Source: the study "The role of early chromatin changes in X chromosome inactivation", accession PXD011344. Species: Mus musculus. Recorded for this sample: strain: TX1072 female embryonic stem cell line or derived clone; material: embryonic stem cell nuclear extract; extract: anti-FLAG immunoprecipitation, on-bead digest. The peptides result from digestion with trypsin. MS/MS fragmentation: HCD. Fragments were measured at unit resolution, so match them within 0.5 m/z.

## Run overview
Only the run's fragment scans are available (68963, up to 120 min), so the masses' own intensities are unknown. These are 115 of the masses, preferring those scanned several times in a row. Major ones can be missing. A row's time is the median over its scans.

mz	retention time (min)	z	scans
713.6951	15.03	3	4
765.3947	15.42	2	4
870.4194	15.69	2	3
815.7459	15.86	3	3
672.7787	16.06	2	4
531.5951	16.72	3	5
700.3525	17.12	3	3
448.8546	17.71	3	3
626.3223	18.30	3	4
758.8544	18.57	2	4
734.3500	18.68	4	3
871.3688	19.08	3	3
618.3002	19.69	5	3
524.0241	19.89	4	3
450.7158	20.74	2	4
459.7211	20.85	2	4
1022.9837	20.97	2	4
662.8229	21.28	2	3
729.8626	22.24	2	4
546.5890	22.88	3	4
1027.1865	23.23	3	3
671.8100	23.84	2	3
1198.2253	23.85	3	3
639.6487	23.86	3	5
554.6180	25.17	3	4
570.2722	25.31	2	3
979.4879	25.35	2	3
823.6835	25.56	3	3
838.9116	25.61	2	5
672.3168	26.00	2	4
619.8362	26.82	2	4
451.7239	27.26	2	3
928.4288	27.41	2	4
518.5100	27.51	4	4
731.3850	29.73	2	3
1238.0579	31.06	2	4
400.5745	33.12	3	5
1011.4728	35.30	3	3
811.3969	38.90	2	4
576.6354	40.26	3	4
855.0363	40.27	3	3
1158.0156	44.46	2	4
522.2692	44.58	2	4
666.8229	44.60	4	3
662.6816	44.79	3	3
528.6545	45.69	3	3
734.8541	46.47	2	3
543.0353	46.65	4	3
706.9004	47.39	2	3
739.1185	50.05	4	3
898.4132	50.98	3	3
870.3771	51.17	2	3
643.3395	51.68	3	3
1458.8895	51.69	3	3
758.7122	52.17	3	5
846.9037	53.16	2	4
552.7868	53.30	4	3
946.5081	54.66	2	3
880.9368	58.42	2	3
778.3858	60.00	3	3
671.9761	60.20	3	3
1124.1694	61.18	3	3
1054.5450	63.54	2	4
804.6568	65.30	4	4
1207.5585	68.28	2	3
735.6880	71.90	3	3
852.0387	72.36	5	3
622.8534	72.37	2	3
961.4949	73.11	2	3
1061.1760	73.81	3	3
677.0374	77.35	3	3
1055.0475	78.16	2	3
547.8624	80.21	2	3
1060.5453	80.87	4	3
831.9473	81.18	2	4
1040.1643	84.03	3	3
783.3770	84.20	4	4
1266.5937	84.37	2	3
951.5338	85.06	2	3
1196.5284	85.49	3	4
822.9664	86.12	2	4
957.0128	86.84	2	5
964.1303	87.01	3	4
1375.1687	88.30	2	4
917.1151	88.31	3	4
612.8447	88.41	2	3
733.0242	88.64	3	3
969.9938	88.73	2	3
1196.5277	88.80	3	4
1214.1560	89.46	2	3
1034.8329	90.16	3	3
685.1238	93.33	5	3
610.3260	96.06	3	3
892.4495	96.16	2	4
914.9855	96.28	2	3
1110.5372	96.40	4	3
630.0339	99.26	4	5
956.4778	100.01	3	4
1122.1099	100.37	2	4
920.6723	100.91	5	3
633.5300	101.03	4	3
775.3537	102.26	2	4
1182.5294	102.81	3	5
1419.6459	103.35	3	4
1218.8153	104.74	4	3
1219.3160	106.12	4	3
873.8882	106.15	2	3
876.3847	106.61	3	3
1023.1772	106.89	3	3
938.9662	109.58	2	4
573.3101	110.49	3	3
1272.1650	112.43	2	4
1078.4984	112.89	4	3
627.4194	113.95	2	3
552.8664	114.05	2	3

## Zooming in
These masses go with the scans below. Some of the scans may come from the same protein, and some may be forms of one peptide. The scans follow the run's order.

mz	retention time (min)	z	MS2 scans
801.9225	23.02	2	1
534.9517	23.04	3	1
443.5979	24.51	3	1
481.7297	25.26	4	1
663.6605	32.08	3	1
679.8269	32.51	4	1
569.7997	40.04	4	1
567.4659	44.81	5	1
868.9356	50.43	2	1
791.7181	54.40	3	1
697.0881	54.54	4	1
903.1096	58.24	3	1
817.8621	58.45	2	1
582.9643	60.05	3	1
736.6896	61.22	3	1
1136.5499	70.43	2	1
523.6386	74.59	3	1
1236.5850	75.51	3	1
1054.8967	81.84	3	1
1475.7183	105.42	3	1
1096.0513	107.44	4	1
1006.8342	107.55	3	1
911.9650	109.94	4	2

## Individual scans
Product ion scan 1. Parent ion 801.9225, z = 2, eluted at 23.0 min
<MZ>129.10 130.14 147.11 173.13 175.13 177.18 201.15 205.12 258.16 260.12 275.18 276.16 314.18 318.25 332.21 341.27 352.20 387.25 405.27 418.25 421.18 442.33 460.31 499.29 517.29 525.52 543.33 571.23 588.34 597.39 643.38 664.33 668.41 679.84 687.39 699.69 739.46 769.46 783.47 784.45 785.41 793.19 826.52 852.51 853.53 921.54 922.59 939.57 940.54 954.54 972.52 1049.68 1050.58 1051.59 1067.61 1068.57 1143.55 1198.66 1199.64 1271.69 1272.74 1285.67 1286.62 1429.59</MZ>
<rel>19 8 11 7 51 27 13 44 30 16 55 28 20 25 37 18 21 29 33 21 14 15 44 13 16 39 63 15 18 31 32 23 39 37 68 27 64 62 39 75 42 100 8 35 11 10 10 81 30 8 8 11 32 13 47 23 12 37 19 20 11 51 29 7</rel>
Potential peptides:
  GFLSMQSLAAHKGQK	very strong
Fragment assignments: 147.11: y1+, 275.18: y2+, 332.21: y3+, 460.31: y4+, 597.39: y5+, 668.41: y6+, 739.46: y7+, 852.51: y8+, 939.57: y9+, 1067.61: y10+, 1198.66: y11+, 1285.67: y12+, 643.38: y12++, 205.12: b2+, 318.25: b3+, 405.27: b4+, 664.33: b6+, 1143.55: b11+, 1271.69: b12+, 129.10: y1-H2O+, 258.16: y2-NH3+, 314.18: y3-H2O+, 442.33: y4-H2O+, 921.54: y9-H2O+, 1049.68: y10-H2O+, 387.25: b4-H2O+, 177.18: a2+, 793.19: p-H2O++, 853.53: y8+ isotope, 940.54: y9+ isotope, 1068.57: y10+ isotope, 1199.64: y11+ isotope, 1272.74: b12+ isotope, 1286.62: y12+ isotope

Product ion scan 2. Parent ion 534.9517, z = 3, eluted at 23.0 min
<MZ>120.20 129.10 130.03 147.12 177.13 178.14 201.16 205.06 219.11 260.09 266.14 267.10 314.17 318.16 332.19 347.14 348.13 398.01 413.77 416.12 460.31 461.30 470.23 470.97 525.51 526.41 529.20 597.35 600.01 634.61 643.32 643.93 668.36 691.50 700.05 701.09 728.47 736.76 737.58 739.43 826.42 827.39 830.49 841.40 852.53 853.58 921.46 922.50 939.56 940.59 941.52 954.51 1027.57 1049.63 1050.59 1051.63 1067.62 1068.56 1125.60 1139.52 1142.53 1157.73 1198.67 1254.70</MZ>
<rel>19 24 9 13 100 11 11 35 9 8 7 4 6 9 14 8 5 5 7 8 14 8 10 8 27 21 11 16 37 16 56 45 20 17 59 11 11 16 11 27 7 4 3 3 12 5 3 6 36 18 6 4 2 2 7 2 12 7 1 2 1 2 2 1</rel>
The same neutral mass as scan 1, in a different charge state and at about the same time. Shared peaks include scan 1's y5+, y6+, y7+, y8+, y9+, y10+, y11+ and y12++.
Potential peptides:
  GFLSMQSLAAHKGQK	very strong
Fragment assignments: 147.12: y1+, 332.19: y3+, 460.31: y4+, 597.35: y5+, 668.36: y6+, 739.43: y7+, 852.53: y8+, 939.56: y9+, 470.23: y9++, 1067.62: y10+, 1198.67: y11+, 600.01: y11++, 643.32: y12++, 700.05: y13++, 205.06: b2+, 318.16: b3+, 129.10: y1-H2O+, 921.46: y9-H2O+, 922.50: y9-NH3+, 1050.59: y10-NH3+, 525.51: y10-H2O++, 1125.60: b11-H2O+, 177.13: a2+, 529.20: p-H2O+++, 120.20: immonium F, 853.58: y8+ isotope, 940.59: y9+ isotope, 1051.63: y10-NH3+ isotope, 1068.56: y10+ isotope

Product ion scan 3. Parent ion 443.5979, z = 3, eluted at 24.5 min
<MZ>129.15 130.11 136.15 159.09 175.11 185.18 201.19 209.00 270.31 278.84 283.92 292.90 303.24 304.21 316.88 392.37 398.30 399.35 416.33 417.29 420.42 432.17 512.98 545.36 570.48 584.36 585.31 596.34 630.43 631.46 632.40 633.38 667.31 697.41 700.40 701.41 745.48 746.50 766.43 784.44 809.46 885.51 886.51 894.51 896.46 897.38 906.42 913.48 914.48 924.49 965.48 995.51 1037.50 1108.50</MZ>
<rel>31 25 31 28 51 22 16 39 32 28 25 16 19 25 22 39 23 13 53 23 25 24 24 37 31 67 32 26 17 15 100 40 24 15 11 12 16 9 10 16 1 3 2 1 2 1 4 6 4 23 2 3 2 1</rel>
Potential peptides:
  QRLWLSELKR	very strong
Fragment assignments: 175.11: y1+, 303.24: y2+, 416.33: y3+, 209.00: y3++, 545.36: y4+, 632.40: y5+, 316.88: y5++, 745.48: y6+, 398.30: b3+, 584.36: b4+, 292.90: b4++, 697.41: b5+, 784.44: b6+, 913.48: b7+, 766.43: b6-H2O+, 896.46: b7-NH3+, 885.51: a7+, 159.09: immonium W, 585.31: b4+ isotope, 633.38: y5+ isotope, 746.50: y6+ isotope, 914.48: b7+ isotope

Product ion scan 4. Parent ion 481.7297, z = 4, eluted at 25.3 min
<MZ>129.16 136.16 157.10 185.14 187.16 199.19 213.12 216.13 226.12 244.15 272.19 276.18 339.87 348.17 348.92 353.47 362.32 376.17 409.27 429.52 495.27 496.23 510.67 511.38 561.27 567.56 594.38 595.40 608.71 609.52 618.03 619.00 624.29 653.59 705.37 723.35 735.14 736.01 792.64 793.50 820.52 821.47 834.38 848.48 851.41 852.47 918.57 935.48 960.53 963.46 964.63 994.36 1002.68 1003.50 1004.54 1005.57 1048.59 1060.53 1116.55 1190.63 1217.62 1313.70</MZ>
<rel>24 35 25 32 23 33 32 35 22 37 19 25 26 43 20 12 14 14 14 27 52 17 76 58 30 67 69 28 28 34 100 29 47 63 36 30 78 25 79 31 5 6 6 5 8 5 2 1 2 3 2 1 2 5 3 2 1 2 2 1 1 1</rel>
Potential peptides:
  NEPDYATLYYREHPR	very strong
Fragment assignments: 272.19: y2+, 409.27: y3+, 429.52: y6++, 510.67: y7++, 567.56: y8++, 618.03: y9++, 653.59: y10++, 735.14: y11++, 792.64: y12++, 561.27: y13+++, 244.15: b2+, 157.10: y1-H2O+, 1003.50: y7-NH3+, 226.12: b2-H2O+, 216.13: a2+, 136.16: immonium Y, 1004.54: y7-NH3+ isotope

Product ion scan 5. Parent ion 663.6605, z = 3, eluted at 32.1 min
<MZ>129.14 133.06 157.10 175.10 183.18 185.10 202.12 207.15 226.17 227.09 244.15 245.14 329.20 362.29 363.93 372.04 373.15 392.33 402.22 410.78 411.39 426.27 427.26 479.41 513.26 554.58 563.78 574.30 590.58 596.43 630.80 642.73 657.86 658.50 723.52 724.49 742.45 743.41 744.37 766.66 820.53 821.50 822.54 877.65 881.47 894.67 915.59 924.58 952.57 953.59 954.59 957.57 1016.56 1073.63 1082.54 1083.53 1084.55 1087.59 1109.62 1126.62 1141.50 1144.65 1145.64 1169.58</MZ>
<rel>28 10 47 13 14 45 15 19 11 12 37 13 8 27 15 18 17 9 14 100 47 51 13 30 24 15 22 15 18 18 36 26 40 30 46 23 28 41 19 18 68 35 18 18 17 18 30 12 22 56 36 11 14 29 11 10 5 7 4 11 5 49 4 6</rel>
Potential peptides:
  SNGSLHTLAC[Trioxidation]HPPLSPGPR	strong
Fragment assignments: 175.10: y1+, 329.20: y3+, 426.27: y4+, 513.26: y5+, 723.52: y7+, 362.29: y7++, 820.53: y8+, 410.78: y8++, 957.57: y9+, 479.41: y9++, 590.58: y11++, 894.67: y17++, 202.12: b2+, 596.43: b6+, 881.47: b9+, 1169.58: b11+, 157.10: y1-H2O+, 185.10: b2-NH3+, 1141.50: a11+, 554.58: b16+++ or y10++, 657.86: p-H2O+++, 427.26: y4+ isotope, 724.49: y7+ isotope, 821.50: y8+ isotope

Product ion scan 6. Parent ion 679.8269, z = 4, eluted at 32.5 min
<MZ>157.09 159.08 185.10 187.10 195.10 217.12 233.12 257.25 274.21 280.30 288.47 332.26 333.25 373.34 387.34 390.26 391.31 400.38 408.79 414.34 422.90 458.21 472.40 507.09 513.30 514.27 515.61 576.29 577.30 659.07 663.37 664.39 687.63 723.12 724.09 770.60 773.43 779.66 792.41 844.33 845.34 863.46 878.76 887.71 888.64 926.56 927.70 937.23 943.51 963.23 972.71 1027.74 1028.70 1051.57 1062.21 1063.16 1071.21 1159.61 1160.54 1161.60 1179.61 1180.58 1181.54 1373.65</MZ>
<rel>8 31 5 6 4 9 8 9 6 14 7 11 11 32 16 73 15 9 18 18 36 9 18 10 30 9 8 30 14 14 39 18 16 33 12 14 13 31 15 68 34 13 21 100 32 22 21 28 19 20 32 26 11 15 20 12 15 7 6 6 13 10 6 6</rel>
Potential peptides:
  NNRQPYAVSELAGHQTSAESWGTGR	very strong
Fragment assignments: 333.25: y3+, 390.26: y4+, 576.29: y5+, 663.37: y6+, 332.26: y6++, 792.41: y7+, 863.46: y8+, 1051.57: y10+, 1179.61: y11+, 659.07: y12++, 1373.65: y13+, 687.63: y13++, 723.12: y14++, 779.66: y15++, 887.71: y17++, 937.23: y18++, 972.71: y19++, 513.30: b4+, 257.25: b4++, 773.43: b6+, 387.34: b6++, 422.90: b7++, 943.51: b8+, 472.40: b8++, 1159.61: b10+, 963.23: b18++, 1027.74: b19++, 1071.21: b20++, 157.09: y1-H2O+, 1161.60: y11-H2O+, 926.56: b8-NH3+, 1062.21: b20-H2O++, 770.60: y15-H2O++ or b21-H2O+++, 844.33: y16++ or b7+, 159.08: immonium W, 391.31: y4+ isotope, 514.27: b4+ isotope, 577.30: y5+ isotope, 664.39: y6+ isotope, 1160.54: b10+ isotope, 1180.58: y11+ isotope

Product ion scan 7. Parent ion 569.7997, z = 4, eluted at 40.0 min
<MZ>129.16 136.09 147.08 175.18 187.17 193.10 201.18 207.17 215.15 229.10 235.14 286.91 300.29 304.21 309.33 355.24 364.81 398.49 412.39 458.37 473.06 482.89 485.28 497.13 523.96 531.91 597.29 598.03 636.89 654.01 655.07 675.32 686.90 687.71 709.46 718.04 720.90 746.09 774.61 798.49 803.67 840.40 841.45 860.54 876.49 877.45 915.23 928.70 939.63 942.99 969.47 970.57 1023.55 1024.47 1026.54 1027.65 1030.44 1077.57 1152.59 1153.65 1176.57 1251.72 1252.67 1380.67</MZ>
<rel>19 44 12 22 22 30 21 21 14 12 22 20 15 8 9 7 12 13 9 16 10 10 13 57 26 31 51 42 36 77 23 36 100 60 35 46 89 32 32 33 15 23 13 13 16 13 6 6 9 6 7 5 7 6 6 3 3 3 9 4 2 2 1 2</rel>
Potential peptides:
  SERNLQLQLFMAQQEQRR at M+1	very strong
Fragment assignments: 175.18: y1+, 915.23: y7+, 458.37: y7++, 523.96: y8++, 654.01: y10++, 718.04: y11++, 774.61: y12++, 1030.44: y16++, 187.17: b3++, 364.81: b6++, 969.47: b8+, 485.28: b8++, 1176.57: y9-NH3+, 942.99: y15-H2O++, 355.24: b3-H2O+, 597.29: y9++ or y14+++, 970.57: b8+ isotope

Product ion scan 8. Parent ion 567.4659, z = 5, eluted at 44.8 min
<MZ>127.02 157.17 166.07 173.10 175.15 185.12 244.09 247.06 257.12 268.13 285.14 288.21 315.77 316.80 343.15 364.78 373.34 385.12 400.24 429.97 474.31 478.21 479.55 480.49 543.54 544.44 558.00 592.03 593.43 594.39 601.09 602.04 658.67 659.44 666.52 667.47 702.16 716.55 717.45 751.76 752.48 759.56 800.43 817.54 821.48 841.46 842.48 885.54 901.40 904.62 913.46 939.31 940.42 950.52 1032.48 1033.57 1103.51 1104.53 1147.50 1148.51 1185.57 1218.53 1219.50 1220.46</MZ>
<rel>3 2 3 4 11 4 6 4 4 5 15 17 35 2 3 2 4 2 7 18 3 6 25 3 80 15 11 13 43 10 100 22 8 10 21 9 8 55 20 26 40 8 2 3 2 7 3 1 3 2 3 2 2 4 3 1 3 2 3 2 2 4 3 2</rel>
Potential peptides: no peptide assigned

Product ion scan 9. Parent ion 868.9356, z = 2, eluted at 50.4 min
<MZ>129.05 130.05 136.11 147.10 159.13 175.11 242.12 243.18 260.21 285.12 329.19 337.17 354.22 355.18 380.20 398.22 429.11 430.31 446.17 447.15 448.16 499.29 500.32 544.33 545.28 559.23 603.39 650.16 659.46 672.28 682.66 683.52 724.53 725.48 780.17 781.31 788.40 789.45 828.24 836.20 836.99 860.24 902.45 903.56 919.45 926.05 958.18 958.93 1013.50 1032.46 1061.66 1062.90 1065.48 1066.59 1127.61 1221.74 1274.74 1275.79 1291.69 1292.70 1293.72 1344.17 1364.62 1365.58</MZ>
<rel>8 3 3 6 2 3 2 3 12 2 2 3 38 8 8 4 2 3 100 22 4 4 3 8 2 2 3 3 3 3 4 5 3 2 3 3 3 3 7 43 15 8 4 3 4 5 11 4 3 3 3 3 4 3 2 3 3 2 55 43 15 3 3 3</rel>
Potential peptides:
  RGPC[Dioxidation]IIYNEDNGIIK	strong
Fragment assignments: 147.10: y1+, 260.21: y2+, 430.31: y4+, 544.33: y5+, 659.46: y6+, 788.40: y7+, 902.45: y8+, 1065.48: y9+, 1291.69: y11+, 446.17: b4+, 559.23: b5+, 672.28: b6+, 1364.62: b12+, 242.12: y2-H2O+, 243.18: y2-NH3+, 1274.74: y11-NH3+, 429.11: b4-NH3+, 860.24: p-H2O++, 136.11: immonium Y, 447.15: b4+ isotope, 545.28: y5+ isotope, 1066.59: y9+ isotope, 1275.79: y11-NH3+ isotope, 1292.70: y11+ isotope, 1365.58: b12+ isotope

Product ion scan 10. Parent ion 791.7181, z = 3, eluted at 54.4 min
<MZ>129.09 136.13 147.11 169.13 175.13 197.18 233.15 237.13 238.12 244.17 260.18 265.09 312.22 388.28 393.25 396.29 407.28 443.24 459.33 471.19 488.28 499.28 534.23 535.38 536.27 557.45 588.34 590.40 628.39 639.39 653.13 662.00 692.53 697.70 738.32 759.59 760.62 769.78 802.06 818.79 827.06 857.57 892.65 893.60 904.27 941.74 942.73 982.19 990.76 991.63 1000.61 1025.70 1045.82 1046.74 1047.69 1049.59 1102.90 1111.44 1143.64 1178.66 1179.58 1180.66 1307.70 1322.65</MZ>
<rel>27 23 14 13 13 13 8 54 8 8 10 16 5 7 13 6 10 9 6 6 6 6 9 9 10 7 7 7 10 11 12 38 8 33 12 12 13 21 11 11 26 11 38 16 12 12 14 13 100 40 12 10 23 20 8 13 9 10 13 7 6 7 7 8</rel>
Potential peptides:
  TYQPVMDTEEESAEKVQFLK at M+1	very strong
Fragment assignments: 147.11: y1+, 260.18: y2+, 407.28: y3+, 535.38: y4+, 1049.59: y9+, 1178.66: y10+, 1307.70: y11+, 769.78: y13++, 827.06: y14++, 892.65: y15++, 628.39: y16+++, 990.76: y17++, 265.09: b2+, 393.25: b3+, 662.00: b11++, 129.09: y1-H2O+, 760.62: y13-H2O++, 237.13: a2+, 136.13: immonium Y, 1179.58: y10+ isotope

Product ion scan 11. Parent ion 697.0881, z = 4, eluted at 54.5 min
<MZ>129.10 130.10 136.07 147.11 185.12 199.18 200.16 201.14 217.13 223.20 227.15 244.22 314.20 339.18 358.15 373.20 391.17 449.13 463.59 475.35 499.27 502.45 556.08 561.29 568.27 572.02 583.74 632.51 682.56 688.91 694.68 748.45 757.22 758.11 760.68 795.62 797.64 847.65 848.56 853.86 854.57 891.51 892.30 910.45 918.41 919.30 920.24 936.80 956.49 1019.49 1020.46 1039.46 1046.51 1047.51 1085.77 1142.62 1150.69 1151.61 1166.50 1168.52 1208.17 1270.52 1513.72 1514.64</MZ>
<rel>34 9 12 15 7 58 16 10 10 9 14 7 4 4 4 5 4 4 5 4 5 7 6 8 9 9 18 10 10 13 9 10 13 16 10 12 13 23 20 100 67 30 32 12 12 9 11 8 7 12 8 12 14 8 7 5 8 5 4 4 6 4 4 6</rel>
Potential peptides:
  IISSRDDQGTAKPFTEEDFQEMIK	strong
Fragment assignments: 147.11: y1+, 391.17: y3+, 910.45: y7+, 1039.46: y8+, 1168.52: y9+, 1513.72: y12+, 757.22: y12++, 853.86: y22+++, 891.51: y23+++, 227.15: b2+, 314.20: b3+, 129.10: y1-H2O+, 748.45: y12-H2O++, 199.18: a2+

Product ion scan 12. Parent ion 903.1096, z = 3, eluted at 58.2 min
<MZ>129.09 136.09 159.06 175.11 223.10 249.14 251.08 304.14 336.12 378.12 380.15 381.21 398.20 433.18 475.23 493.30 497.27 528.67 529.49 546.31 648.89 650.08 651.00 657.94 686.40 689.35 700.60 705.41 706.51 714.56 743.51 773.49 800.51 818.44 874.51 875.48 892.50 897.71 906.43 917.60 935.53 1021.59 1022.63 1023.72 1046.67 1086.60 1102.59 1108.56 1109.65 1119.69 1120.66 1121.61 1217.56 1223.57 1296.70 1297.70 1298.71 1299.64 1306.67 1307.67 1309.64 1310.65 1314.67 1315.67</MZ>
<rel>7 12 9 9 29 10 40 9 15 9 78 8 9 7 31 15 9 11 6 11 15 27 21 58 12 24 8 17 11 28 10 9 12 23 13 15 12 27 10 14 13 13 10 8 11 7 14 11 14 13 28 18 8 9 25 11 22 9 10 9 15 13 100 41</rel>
Potential peptides:
  EELKRDLGDQDVSNSFTQVLEER	very strong
Fragment assignments: 175.11: y1+, 304.14: y2+, 433.18: y3+, 546.31: y4+, 773.49: y6+, 874.51: y7+, 1021.59: y8+, 1108.56: y9+, 1309.64: y11+, 251.08: b4++, 743.51: b13++, 800.51: b14++, 917.60: b16++, 1022.63: y8+ isotope, 1310.65: y11+ isotope

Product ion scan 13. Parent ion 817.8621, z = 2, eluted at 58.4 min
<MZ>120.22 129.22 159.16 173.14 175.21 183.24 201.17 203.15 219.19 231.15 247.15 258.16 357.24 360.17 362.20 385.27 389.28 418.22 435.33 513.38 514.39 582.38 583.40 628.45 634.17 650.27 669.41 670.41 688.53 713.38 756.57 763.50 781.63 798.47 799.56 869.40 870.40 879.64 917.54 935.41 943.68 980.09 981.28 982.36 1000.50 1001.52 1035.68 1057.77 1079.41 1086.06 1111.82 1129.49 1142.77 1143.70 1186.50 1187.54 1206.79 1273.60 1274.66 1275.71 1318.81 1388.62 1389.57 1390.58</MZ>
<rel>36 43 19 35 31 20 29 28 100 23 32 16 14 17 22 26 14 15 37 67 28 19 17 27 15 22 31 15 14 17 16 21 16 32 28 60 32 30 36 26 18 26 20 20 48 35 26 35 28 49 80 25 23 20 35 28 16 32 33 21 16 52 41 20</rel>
Potential peptides:
  FVDSGEMAESFPYR	very strong
Fragment assignments: 175.21: y1+, 435.33: y3+, 582.38: y4+, 669.41: y5+, 798.47: y6+, 869.40: y7+, 1000.50: y8+, 1129.49: y9+, 1186.50: y10+, 1273.60: y11+, 1388.62: y12+, 247.15: b2+, 362.20: b3+, 418.22: y3-NH3+, 628.45: y11-H2O++, 219.19: a2+, 670.41: y5+ isotope, 870.40: y7+ isotope, 1001.52: y8+ isotope, 1187.54: y10+ isotope, 1389.57: y12+ isotope

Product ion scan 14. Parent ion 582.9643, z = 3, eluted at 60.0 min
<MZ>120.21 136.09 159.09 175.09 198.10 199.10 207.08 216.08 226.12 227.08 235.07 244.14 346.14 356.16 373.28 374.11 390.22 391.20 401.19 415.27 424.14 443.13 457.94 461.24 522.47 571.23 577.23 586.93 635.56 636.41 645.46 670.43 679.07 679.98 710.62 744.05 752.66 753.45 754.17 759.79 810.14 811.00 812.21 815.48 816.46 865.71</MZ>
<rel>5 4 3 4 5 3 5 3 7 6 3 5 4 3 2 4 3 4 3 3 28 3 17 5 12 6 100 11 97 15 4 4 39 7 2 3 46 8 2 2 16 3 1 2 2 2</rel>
Potential peptides:
  QDFSPEELRAALAGSR	very strong
Fragment assignments: 175.09: y1+, 390.22: y4+, 645.46: y7+, 401.19: y8++, 457.94: y9++, 522.47: y10++, 586.93: y11++, 635.56: y12++, 424.14: y12+++, 679.07: y13++, 752.66: y14++, 810.14: y15++, 391.20: b3+, 226.12: b2-H2O+, 374.11: b3-NH3+, 461.24: b4-NH3+, 216.08: a2+, 577.23: p-H2O+++, 120.21: immonium F

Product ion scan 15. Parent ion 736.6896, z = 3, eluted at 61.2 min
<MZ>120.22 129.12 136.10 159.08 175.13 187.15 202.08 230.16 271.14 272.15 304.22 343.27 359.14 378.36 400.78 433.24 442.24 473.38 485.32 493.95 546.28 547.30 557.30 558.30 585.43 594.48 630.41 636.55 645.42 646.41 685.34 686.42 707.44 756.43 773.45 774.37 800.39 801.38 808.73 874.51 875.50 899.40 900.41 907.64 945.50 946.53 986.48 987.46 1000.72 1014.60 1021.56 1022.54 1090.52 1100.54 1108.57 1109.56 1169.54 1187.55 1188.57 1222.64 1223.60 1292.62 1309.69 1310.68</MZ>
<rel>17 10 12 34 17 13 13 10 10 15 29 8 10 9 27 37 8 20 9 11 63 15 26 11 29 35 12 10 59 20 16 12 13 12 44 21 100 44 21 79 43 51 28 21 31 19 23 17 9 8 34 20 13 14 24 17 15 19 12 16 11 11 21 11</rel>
Against scan 12, the neutral mass is about 499.26 Da lighter. The peaks in common include scan 12's y2+, y3+, y4+, y6+, y7+, y8+, y9+ and y11+. Shifted by that mass, divided by the ion's charge: that scan's b13++ to 493.95 (b9++ here).
Potential peptides:
  RDLGDQDVSNSFTQVLEER	very strong
Fragment assignments: 175.13: y1+, 304.22: y2+, 433.24: y3+, 546.28: y4+, 645.42: y5+, 773.45: y6+, 874.51: y7+, 1021.56: y8+, 1108.57: y9+, 1222.64: y10+, 1309.69: y11+, 272.15: b2+, 442.24: b4+, 557.30: b5+, 685.34: b6+, 343.27: b6++, 800.39: b7+, 400.78: b7++, 899.40: b8+, 986.48: b9+, 493.95: b9++, 1100.54: b10+, 1187.55: b11+, 594.48: b11++, 756.43: y6-NH3+, 1292.62: y11-NH3+, 1169.54: b11-H2O+, 585.43: b11-H2O++, 129.12: a1+, 120.22: immonium F, 547.30: y4+ isotope, 558.30: b5+ isotope, 646.41: y5+ isotope, 774.37: y6+ isotope, 801.38: b7+ isotope, 875.50: y7+ isotope, 900.41: b8+ isotope, 987.46: b9+ isotope, 1022.54: y8+ isotope, 1109.56: y9+ isotope, 1188.57: b11+ isotope, 1223.60: y10+ isotope, 1310.68: y11+ isotope

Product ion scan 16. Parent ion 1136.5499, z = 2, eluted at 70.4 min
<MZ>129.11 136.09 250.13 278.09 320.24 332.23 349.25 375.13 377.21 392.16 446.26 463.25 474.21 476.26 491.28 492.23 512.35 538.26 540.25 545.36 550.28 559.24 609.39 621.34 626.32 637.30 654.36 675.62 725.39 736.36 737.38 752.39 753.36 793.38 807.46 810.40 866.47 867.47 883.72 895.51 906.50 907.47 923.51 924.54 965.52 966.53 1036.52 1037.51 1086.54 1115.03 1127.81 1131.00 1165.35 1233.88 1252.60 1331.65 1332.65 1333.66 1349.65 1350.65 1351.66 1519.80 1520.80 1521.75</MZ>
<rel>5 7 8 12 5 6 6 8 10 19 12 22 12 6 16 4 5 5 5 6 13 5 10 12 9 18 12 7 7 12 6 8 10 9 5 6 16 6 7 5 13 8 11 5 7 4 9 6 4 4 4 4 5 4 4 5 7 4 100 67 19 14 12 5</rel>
Potential peptides:
  NYGGVYVGLPSEAVNMASSQTK	very strong
Fragment assignments: 463.25: y4+, 550.28: y5+, 621.34: y6+, 752.39: y7+, 866.47: y8+, 965.52: y9+, 1036.52: y10+, 1252.60: y12+, 1349.65: y13+, 1519.80: y15+, 278.09: b2+, 392.16: b4+, 491.28: b5+, 654.36: b6+, 753.36: b7+, 810.40: b8+, 923.51: b9+, 1520.80: b15+, 129.11: y1-H2O+, 446.26: y4-NH3+, 1331.65: y13-H2O+, 1332.65: y13-NH3+, 375.13: b4-NH3+, 474.21: b5-NH3+, 637.30: b6-NH3+, 736.36: b7-NH3+, 793.38: b8-NH3+, 906.50: b9-NH3+, 250.13: a2+, 626.32: a6+, 725.39: a7+, 895.51: a9+, 136.09: immonium Y, 492.23: b5+ isotope, 737.38: b7-NH3+ isotope, 867.47: y8+ isotope, 907.47: b9-NH3+ isotope, 924.54: b9+ isotope, 966.53: y9+ isotope, 1037.51: y10+ isotope, 1333.66: y13-NH3+ isotope, 1350.65: y13+ isotope, 1521.75: b15+ isotope

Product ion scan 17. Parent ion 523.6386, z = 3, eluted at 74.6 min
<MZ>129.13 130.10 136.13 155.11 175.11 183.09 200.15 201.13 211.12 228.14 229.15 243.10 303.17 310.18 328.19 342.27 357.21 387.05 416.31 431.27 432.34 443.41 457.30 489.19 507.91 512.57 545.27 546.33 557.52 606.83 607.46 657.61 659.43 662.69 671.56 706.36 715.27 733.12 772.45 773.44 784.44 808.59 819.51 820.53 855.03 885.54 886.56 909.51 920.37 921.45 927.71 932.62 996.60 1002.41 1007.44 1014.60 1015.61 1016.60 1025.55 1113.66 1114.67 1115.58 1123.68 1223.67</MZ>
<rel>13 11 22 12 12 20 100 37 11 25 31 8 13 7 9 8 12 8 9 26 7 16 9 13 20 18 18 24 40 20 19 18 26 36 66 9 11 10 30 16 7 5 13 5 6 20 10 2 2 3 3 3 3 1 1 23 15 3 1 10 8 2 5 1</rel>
Potential peptides:
  NIEVVELLLDKGAR	very strong
Fragment assignments: 175.11: y1+, 303.17: y3+, 431.27: y4+, 546.33: y5+, 659.43: y6+, 772.45: y7+, 387.05: y7++, 885.54: y8+, 443.41: y8++, 1014.60: y9+, 507.91: y9++, 1113.66: y10+, 557.52: y10++, 606.83: y11++, 671.56: y12++, 228.14: b2+, 357.21: b3+, 512.57: b9++, 662.69: b12++, 996.60: y9-H2O+, 211.12: b2-NH3+, 200.15: a2+, 432.34: y4+ isotope, 773.44: y7+ isotope, 886.56: y8+ isotope, 1015.61: y9+ isotope, 1114.67: y10+ isotope

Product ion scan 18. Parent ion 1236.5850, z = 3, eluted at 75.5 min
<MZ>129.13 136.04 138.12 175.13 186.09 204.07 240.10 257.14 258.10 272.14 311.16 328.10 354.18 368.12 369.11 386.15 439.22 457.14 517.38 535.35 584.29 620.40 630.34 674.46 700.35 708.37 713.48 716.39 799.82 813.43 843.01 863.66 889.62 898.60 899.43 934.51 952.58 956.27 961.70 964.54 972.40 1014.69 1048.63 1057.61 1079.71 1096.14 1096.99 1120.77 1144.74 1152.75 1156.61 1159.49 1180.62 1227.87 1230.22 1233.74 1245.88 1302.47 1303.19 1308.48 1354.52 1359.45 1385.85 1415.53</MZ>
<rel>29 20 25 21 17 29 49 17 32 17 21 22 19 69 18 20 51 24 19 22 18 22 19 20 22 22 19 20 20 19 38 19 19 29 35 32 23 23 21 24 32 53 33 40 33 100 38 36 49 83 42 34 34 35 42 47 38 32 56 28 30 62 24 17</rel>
Potential peptides:
  EQQAQQNYLNSVIYTN[Deamidated]QPTAHYYLQFNTSSR	very weak
  EQQAQQNYLNSVIYTNQ[Deamidated]PTAHYYLQFNTSSR	very weak
  EQQAQQNYLN[Deamidated]SVIYTNQPTAHYYLQFNTSSR	very weak
Too few site-determining ions to place the modification firmly.
Fragment assignments, assuming the first: 175.13: y1+, 952.58: y8+, 1415.53: y11+, 708.37: y11++, 843.01: y14++, 964.54: y16++, 1245.88: y21++, 1303.19: y22++, 1359.45: y23++, 258.10: b2+, 386.15: b3+, 457.14: b4+, 713.48: b6+, 240.10: b2-H2O+, 368.12: b3-H2O+, 439.22: b4-H2O+, 972.40: b8-H2O+, 136.04: immonium Y, 369.11: b3-H2O+ isotope

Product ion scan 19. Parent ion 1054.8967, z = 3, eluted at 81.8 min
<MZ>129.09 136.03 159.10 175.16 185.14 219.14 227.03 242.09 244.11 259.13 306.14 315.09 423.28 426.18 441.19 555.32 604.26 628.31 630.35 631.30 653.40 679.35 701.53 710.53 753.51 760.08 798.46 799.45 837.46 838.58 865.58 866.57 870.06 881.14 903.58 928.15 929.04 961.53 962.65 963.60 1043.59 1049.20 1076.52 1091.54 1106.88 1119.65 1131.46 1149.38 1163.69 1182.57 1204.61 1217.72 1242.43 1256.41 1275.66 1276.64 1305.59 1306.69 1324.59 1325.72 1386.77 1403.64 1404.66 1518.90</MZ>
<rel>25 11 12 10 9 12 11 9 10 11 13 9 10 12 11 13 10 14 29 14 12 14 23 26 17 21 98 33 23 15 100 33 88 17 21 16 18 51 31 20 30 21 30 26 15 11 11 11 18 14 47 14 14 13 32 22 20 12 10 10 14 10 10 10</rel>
Potential peptides:
  RPVVGAVSVPELTNVQLQAQDYPAPNIMR	very strong
Fragment assignments: 175.16: y1+, 306.14: y2+, 630.35: y5+, 798.46: y7+, 961.53: y8+, 1076.52: y9+, 1204.61: y10+, 1275.66: y11+, 1403.64: y12+, 679.35: b7+, 865.58: b9+, 1091.54: b11+, 653.40: b13++, 710.53: b14++, 1518.90: b15+, 760.08: b15++, 1043.59: b20++, 1386.77: y12-NH3+, 129.09: a1+, 701.53: y6+ or b14-H2O++, 1049.20: p-H2O+++, 136.03: immonium Y, 631.30: y5+ isotope, 799.45: y7+ isotope, 866.57: b9+ isotope, 1276.64: y11+ isotope, 1404.66: y12+ isotope

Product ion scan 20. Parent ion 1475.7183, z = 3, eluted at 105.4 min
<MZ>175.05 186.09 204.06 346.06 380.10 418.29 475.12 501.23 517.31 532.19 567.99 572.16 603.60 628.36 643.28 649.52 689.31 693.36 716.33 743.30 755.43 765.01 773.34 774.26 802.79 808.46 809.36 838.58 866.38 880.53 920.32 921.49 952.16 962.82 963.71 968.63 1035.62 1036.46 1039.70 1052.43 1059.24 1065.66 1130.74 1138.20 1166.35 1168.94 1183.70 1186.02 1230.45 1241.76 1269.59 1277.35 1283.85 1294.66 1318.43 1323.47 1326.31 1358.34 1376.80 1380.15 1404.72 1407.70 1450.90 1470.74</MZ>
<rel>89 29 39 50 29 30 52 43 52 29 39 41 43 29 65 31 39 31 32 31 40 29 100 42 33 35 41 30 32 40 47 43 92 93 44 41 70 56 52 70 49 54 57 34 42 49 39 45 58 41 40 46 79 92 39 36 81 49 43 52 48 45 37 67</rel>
Potential peptides:
  [Acetyl]-SSEEGKLFVGGLNFNTDEQALEDHFSSFGPISEVVVVKDR	strong
Fragment assignments: 175.05: y1+, 418.29: y3+, 517.31: y4+, 649.52: y12++, 1130.74: y20++, 1166.35: y21++, 1230.45: y22++, 1294.66: y23++, 346.06: b3+, 475.12: b4+, 532.19: b5+, 773.34: b7+, 920.32: b8+, 774.26: b7+ isotope

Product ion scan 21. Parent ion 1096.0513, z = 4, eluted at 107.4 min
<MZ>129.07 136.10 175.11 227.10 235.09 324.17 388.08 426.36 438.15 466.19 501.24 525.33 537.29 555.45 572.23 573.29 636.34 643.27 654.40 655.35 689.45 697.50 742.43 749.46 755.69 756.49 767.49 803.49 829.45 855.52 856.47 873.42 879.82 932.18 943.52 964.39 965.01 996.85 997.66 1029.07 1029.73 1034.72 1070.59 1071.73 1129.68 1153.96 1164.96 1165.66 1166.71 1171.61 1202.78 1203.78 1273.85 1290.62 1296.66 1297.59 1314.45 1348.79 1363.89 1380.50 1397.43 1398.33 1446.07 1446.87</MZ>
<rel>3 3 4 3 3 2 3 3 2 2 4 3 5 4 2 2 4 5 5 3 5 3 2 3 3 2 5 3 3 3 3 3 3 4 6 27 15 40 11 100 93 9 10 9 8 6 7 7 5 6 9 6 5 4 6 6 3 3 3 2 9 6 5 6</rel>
Potential peptides:
  ESGPLAVLSCLPEPPPPYEFSCPTTEEVAVLPEAREELKR at M+1	strong
Fragment assignments: 175.11: y1+, 1202.78: y21++, 1348.79: y23++, 1397.43: y24++, 964.39: y25+++, 996.85: y26+++, 1029.07: y27+++, 555.45: b6+, 654.40: b7+, 767.49: b8+, 1070.59: b11+, 1296.66: b13+, 466.19: b5-H2O+, 537.29: b6-H2O+, 636.34: b7-H2O+, 749.46: b8-H2O+, 136.10: immonium Y, 1297.59: b13+ isotope

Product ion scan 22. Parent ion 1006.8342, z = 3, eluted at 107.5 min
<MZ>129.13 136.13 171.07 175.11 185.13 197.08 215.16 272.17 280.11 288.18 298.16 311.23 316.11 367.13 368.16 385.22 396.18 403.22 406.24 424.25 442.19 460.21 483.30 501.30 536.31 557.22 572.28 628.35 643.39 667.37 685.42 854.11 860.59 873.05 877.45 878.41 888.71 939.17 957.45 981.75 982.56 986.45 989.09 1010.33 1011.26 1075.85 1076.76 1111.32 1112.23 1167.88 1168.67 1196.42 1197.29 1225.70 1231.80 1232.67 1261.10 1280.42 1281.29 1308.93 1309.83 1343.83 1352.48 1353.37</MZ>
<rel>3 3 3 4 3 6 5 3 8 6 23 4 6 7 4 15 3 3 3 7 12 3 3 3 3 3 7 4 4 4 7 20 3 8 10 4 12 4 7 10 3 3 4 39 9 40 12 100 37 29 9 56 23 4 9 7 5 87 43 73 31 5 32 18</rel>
Potential peptides:
  [Acetyl]-ATTSGPAGIAMGSVGSLLERQDFSPEELR	very strong
Fragment assignments: 175.11: y1+, 643.39: y5+, 877.45: y7+, 888.71: y15++, 981.75: y17++, 1010.33: y18++, 1075.85: y19++, 1111.32: y20++, 1167.88: y21++, 1196.42: y22++, 1231.80: y23++, 1280.42: y24++, 854.11: y24+++, 1308.93: y25++, 873.05: y25+++, 1352.48: y26++, 215.16: b2+, 316.11: b3+, 403.22: b4+, 460.21: b5+, 557.22: b6+, 628.35: b7+, 197.08: b2-H2O+, 298.16: b3-H2O+, 385.22: b4-H2O+, 442.19: b5-H2O+, 667.37: b8-H2O+, 878.41: y7+ isotope

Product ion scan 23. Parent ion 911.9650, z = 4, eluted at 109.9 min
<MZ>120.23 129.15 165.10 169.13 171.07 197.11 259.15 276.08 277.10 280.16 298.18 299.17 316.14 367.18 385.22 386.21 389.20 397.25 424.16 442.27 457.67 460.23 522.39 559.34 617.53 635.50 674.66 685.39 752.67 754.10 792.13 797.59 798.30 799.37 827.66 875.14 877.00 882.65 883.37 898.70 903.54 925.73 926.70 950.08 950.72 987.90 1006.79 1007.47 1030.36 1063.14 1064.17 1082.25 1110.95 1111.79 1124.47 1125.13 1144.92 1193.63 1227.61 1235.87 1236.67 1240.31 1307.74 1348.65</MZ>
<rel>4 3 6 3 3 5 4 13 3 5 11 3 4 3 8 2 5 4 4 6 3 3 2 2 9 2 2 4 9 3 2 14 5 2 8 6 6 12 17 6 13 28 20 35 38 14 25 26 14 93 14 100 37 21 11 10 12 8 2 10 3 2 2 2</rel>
Relative to scan 14, the neutral mass is about 1897.96 Da heavier. Shared peaks include that scan's y10++, y12++ and y14++.
Potential peptides:
  [Acetyl]-ATTSGPAGIAMGSVGSLLERQDFSPEELRAALAGSR	strong
Fragment assignments: 522.39: y10++, 635.50: y12++, 752.67: y14++, 882.65: y25+++, 987.90: y28+++, 1006.79: y29+++, 1030.36: y30+++, 1110.95: y33+++, 316.14: b3+, 460.23: b5+, 685.39: b8+, 1144.92: b23++, 1007.47: y18-H2O++, 197.11: b2-H2O+, 298.18: b3-H2O+, 385.22: b4-H2O+, 442.27: b5-H2O+, 950.08: b20++ or y27+++, 120.23: immonium F, 386.21: b4-H2O+ isotope

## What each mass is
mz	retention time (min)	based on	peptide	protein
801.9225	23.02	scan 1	GFLSMQSLAAHKGQK	N4bp3
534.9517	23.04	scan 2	GFLSMQSLAAHKGQK	N4bp3
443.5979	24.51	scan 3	QRLWLSELKR	N4bp3
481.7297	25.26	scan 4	NEPDYATLYYREHPR	N4bp3
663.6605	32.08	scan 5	SNGSLHTLAC[Trioxidation]HPPLSPGPR	N4bp3
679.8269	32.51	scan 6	NNRQPYAVSELAGHQTSAESWGTGR	Rpl4
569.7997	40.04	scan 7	SERNLQLQLFMAQQEQRR at M+1	N4bp3
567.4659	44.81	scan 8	unassigned	-
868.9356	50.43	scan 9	RGPC[Dioxidation]IIYNEDNGIIK	Rpl4
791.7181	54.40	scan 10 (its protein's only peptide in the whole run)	TYQPVMDTEEESAEKVQFLK at M+1	Cep162 (rests on one peptide)
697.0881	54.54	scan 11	IISSRDDQGTAKPFTEEDFQEMIK	Mpp7
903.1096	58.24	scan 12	EELKRDLGDQDVSNSFTQVLEER	N4bp3
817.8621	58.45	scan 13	FVDSGEMAESFPYR	Ep300
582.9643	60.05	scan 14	QDFSPEELRAALAGSR	N4bp3
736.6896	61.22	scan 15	RDLGDQDVSNSFTQVLEER	N4bp3
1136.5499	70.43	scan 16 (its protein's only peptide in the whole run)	NYGGVYVGLPSEAVNMASSQTK	Overexpressed in colon carcinoma 1 protein homolog (P0C913) (rests on one peptide)
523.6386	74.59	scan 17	NIEVVELLLDKGAR	Kidins220
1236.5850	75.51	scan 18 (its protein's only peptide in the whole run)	EQQAQQNYLNSVIYTN[Deamidated]QPTAHYYLQFNTSSR (site uncertain)	Ribc1 (rests on one peptide)
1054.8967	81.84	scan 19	RPVVGAVSVPELTNVQLQAQDYPAPNIMR	Ptpn21
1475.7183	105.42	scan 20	[Acetyl]-SSEEGKLFVGGLNFNTDEQALEDHFSSFGPISEVVVVKDR	Rbm3
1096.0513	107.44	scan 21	ESGPLAVLSCLPEPPPPYEFSCPTTEEVAVLPEAREELKR at M+1	N4bp3
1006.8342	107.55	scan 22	[Acetyl]-ATTSGPAGIAMGSVGSLLERQDFSPEELR	N4bp3
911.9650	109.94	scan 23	[Acetyl]-ATTSGPAGIAMGSVGSLLERQDFSPEELRAALAGSR	N4bp3

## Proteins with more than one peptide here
- Scans 1, 2, 3, 4, 5, 7, 12, 14, 15, 21, 22 and 23: 11 peptides of NEDD4-binding protein 3 (N4bp3, Q8C7U1). These scans cover residues 2-37, 75-89, 123-137, 141-159, 225-292 and 308-325 of its 537 residues.
- Scans 6 and 9: 2 peptides of Large ribosomal subunit protein uL4 (Rpl4, Q9D8E6). These scans cover residues 47-71 and 205-219 of its 419 residues.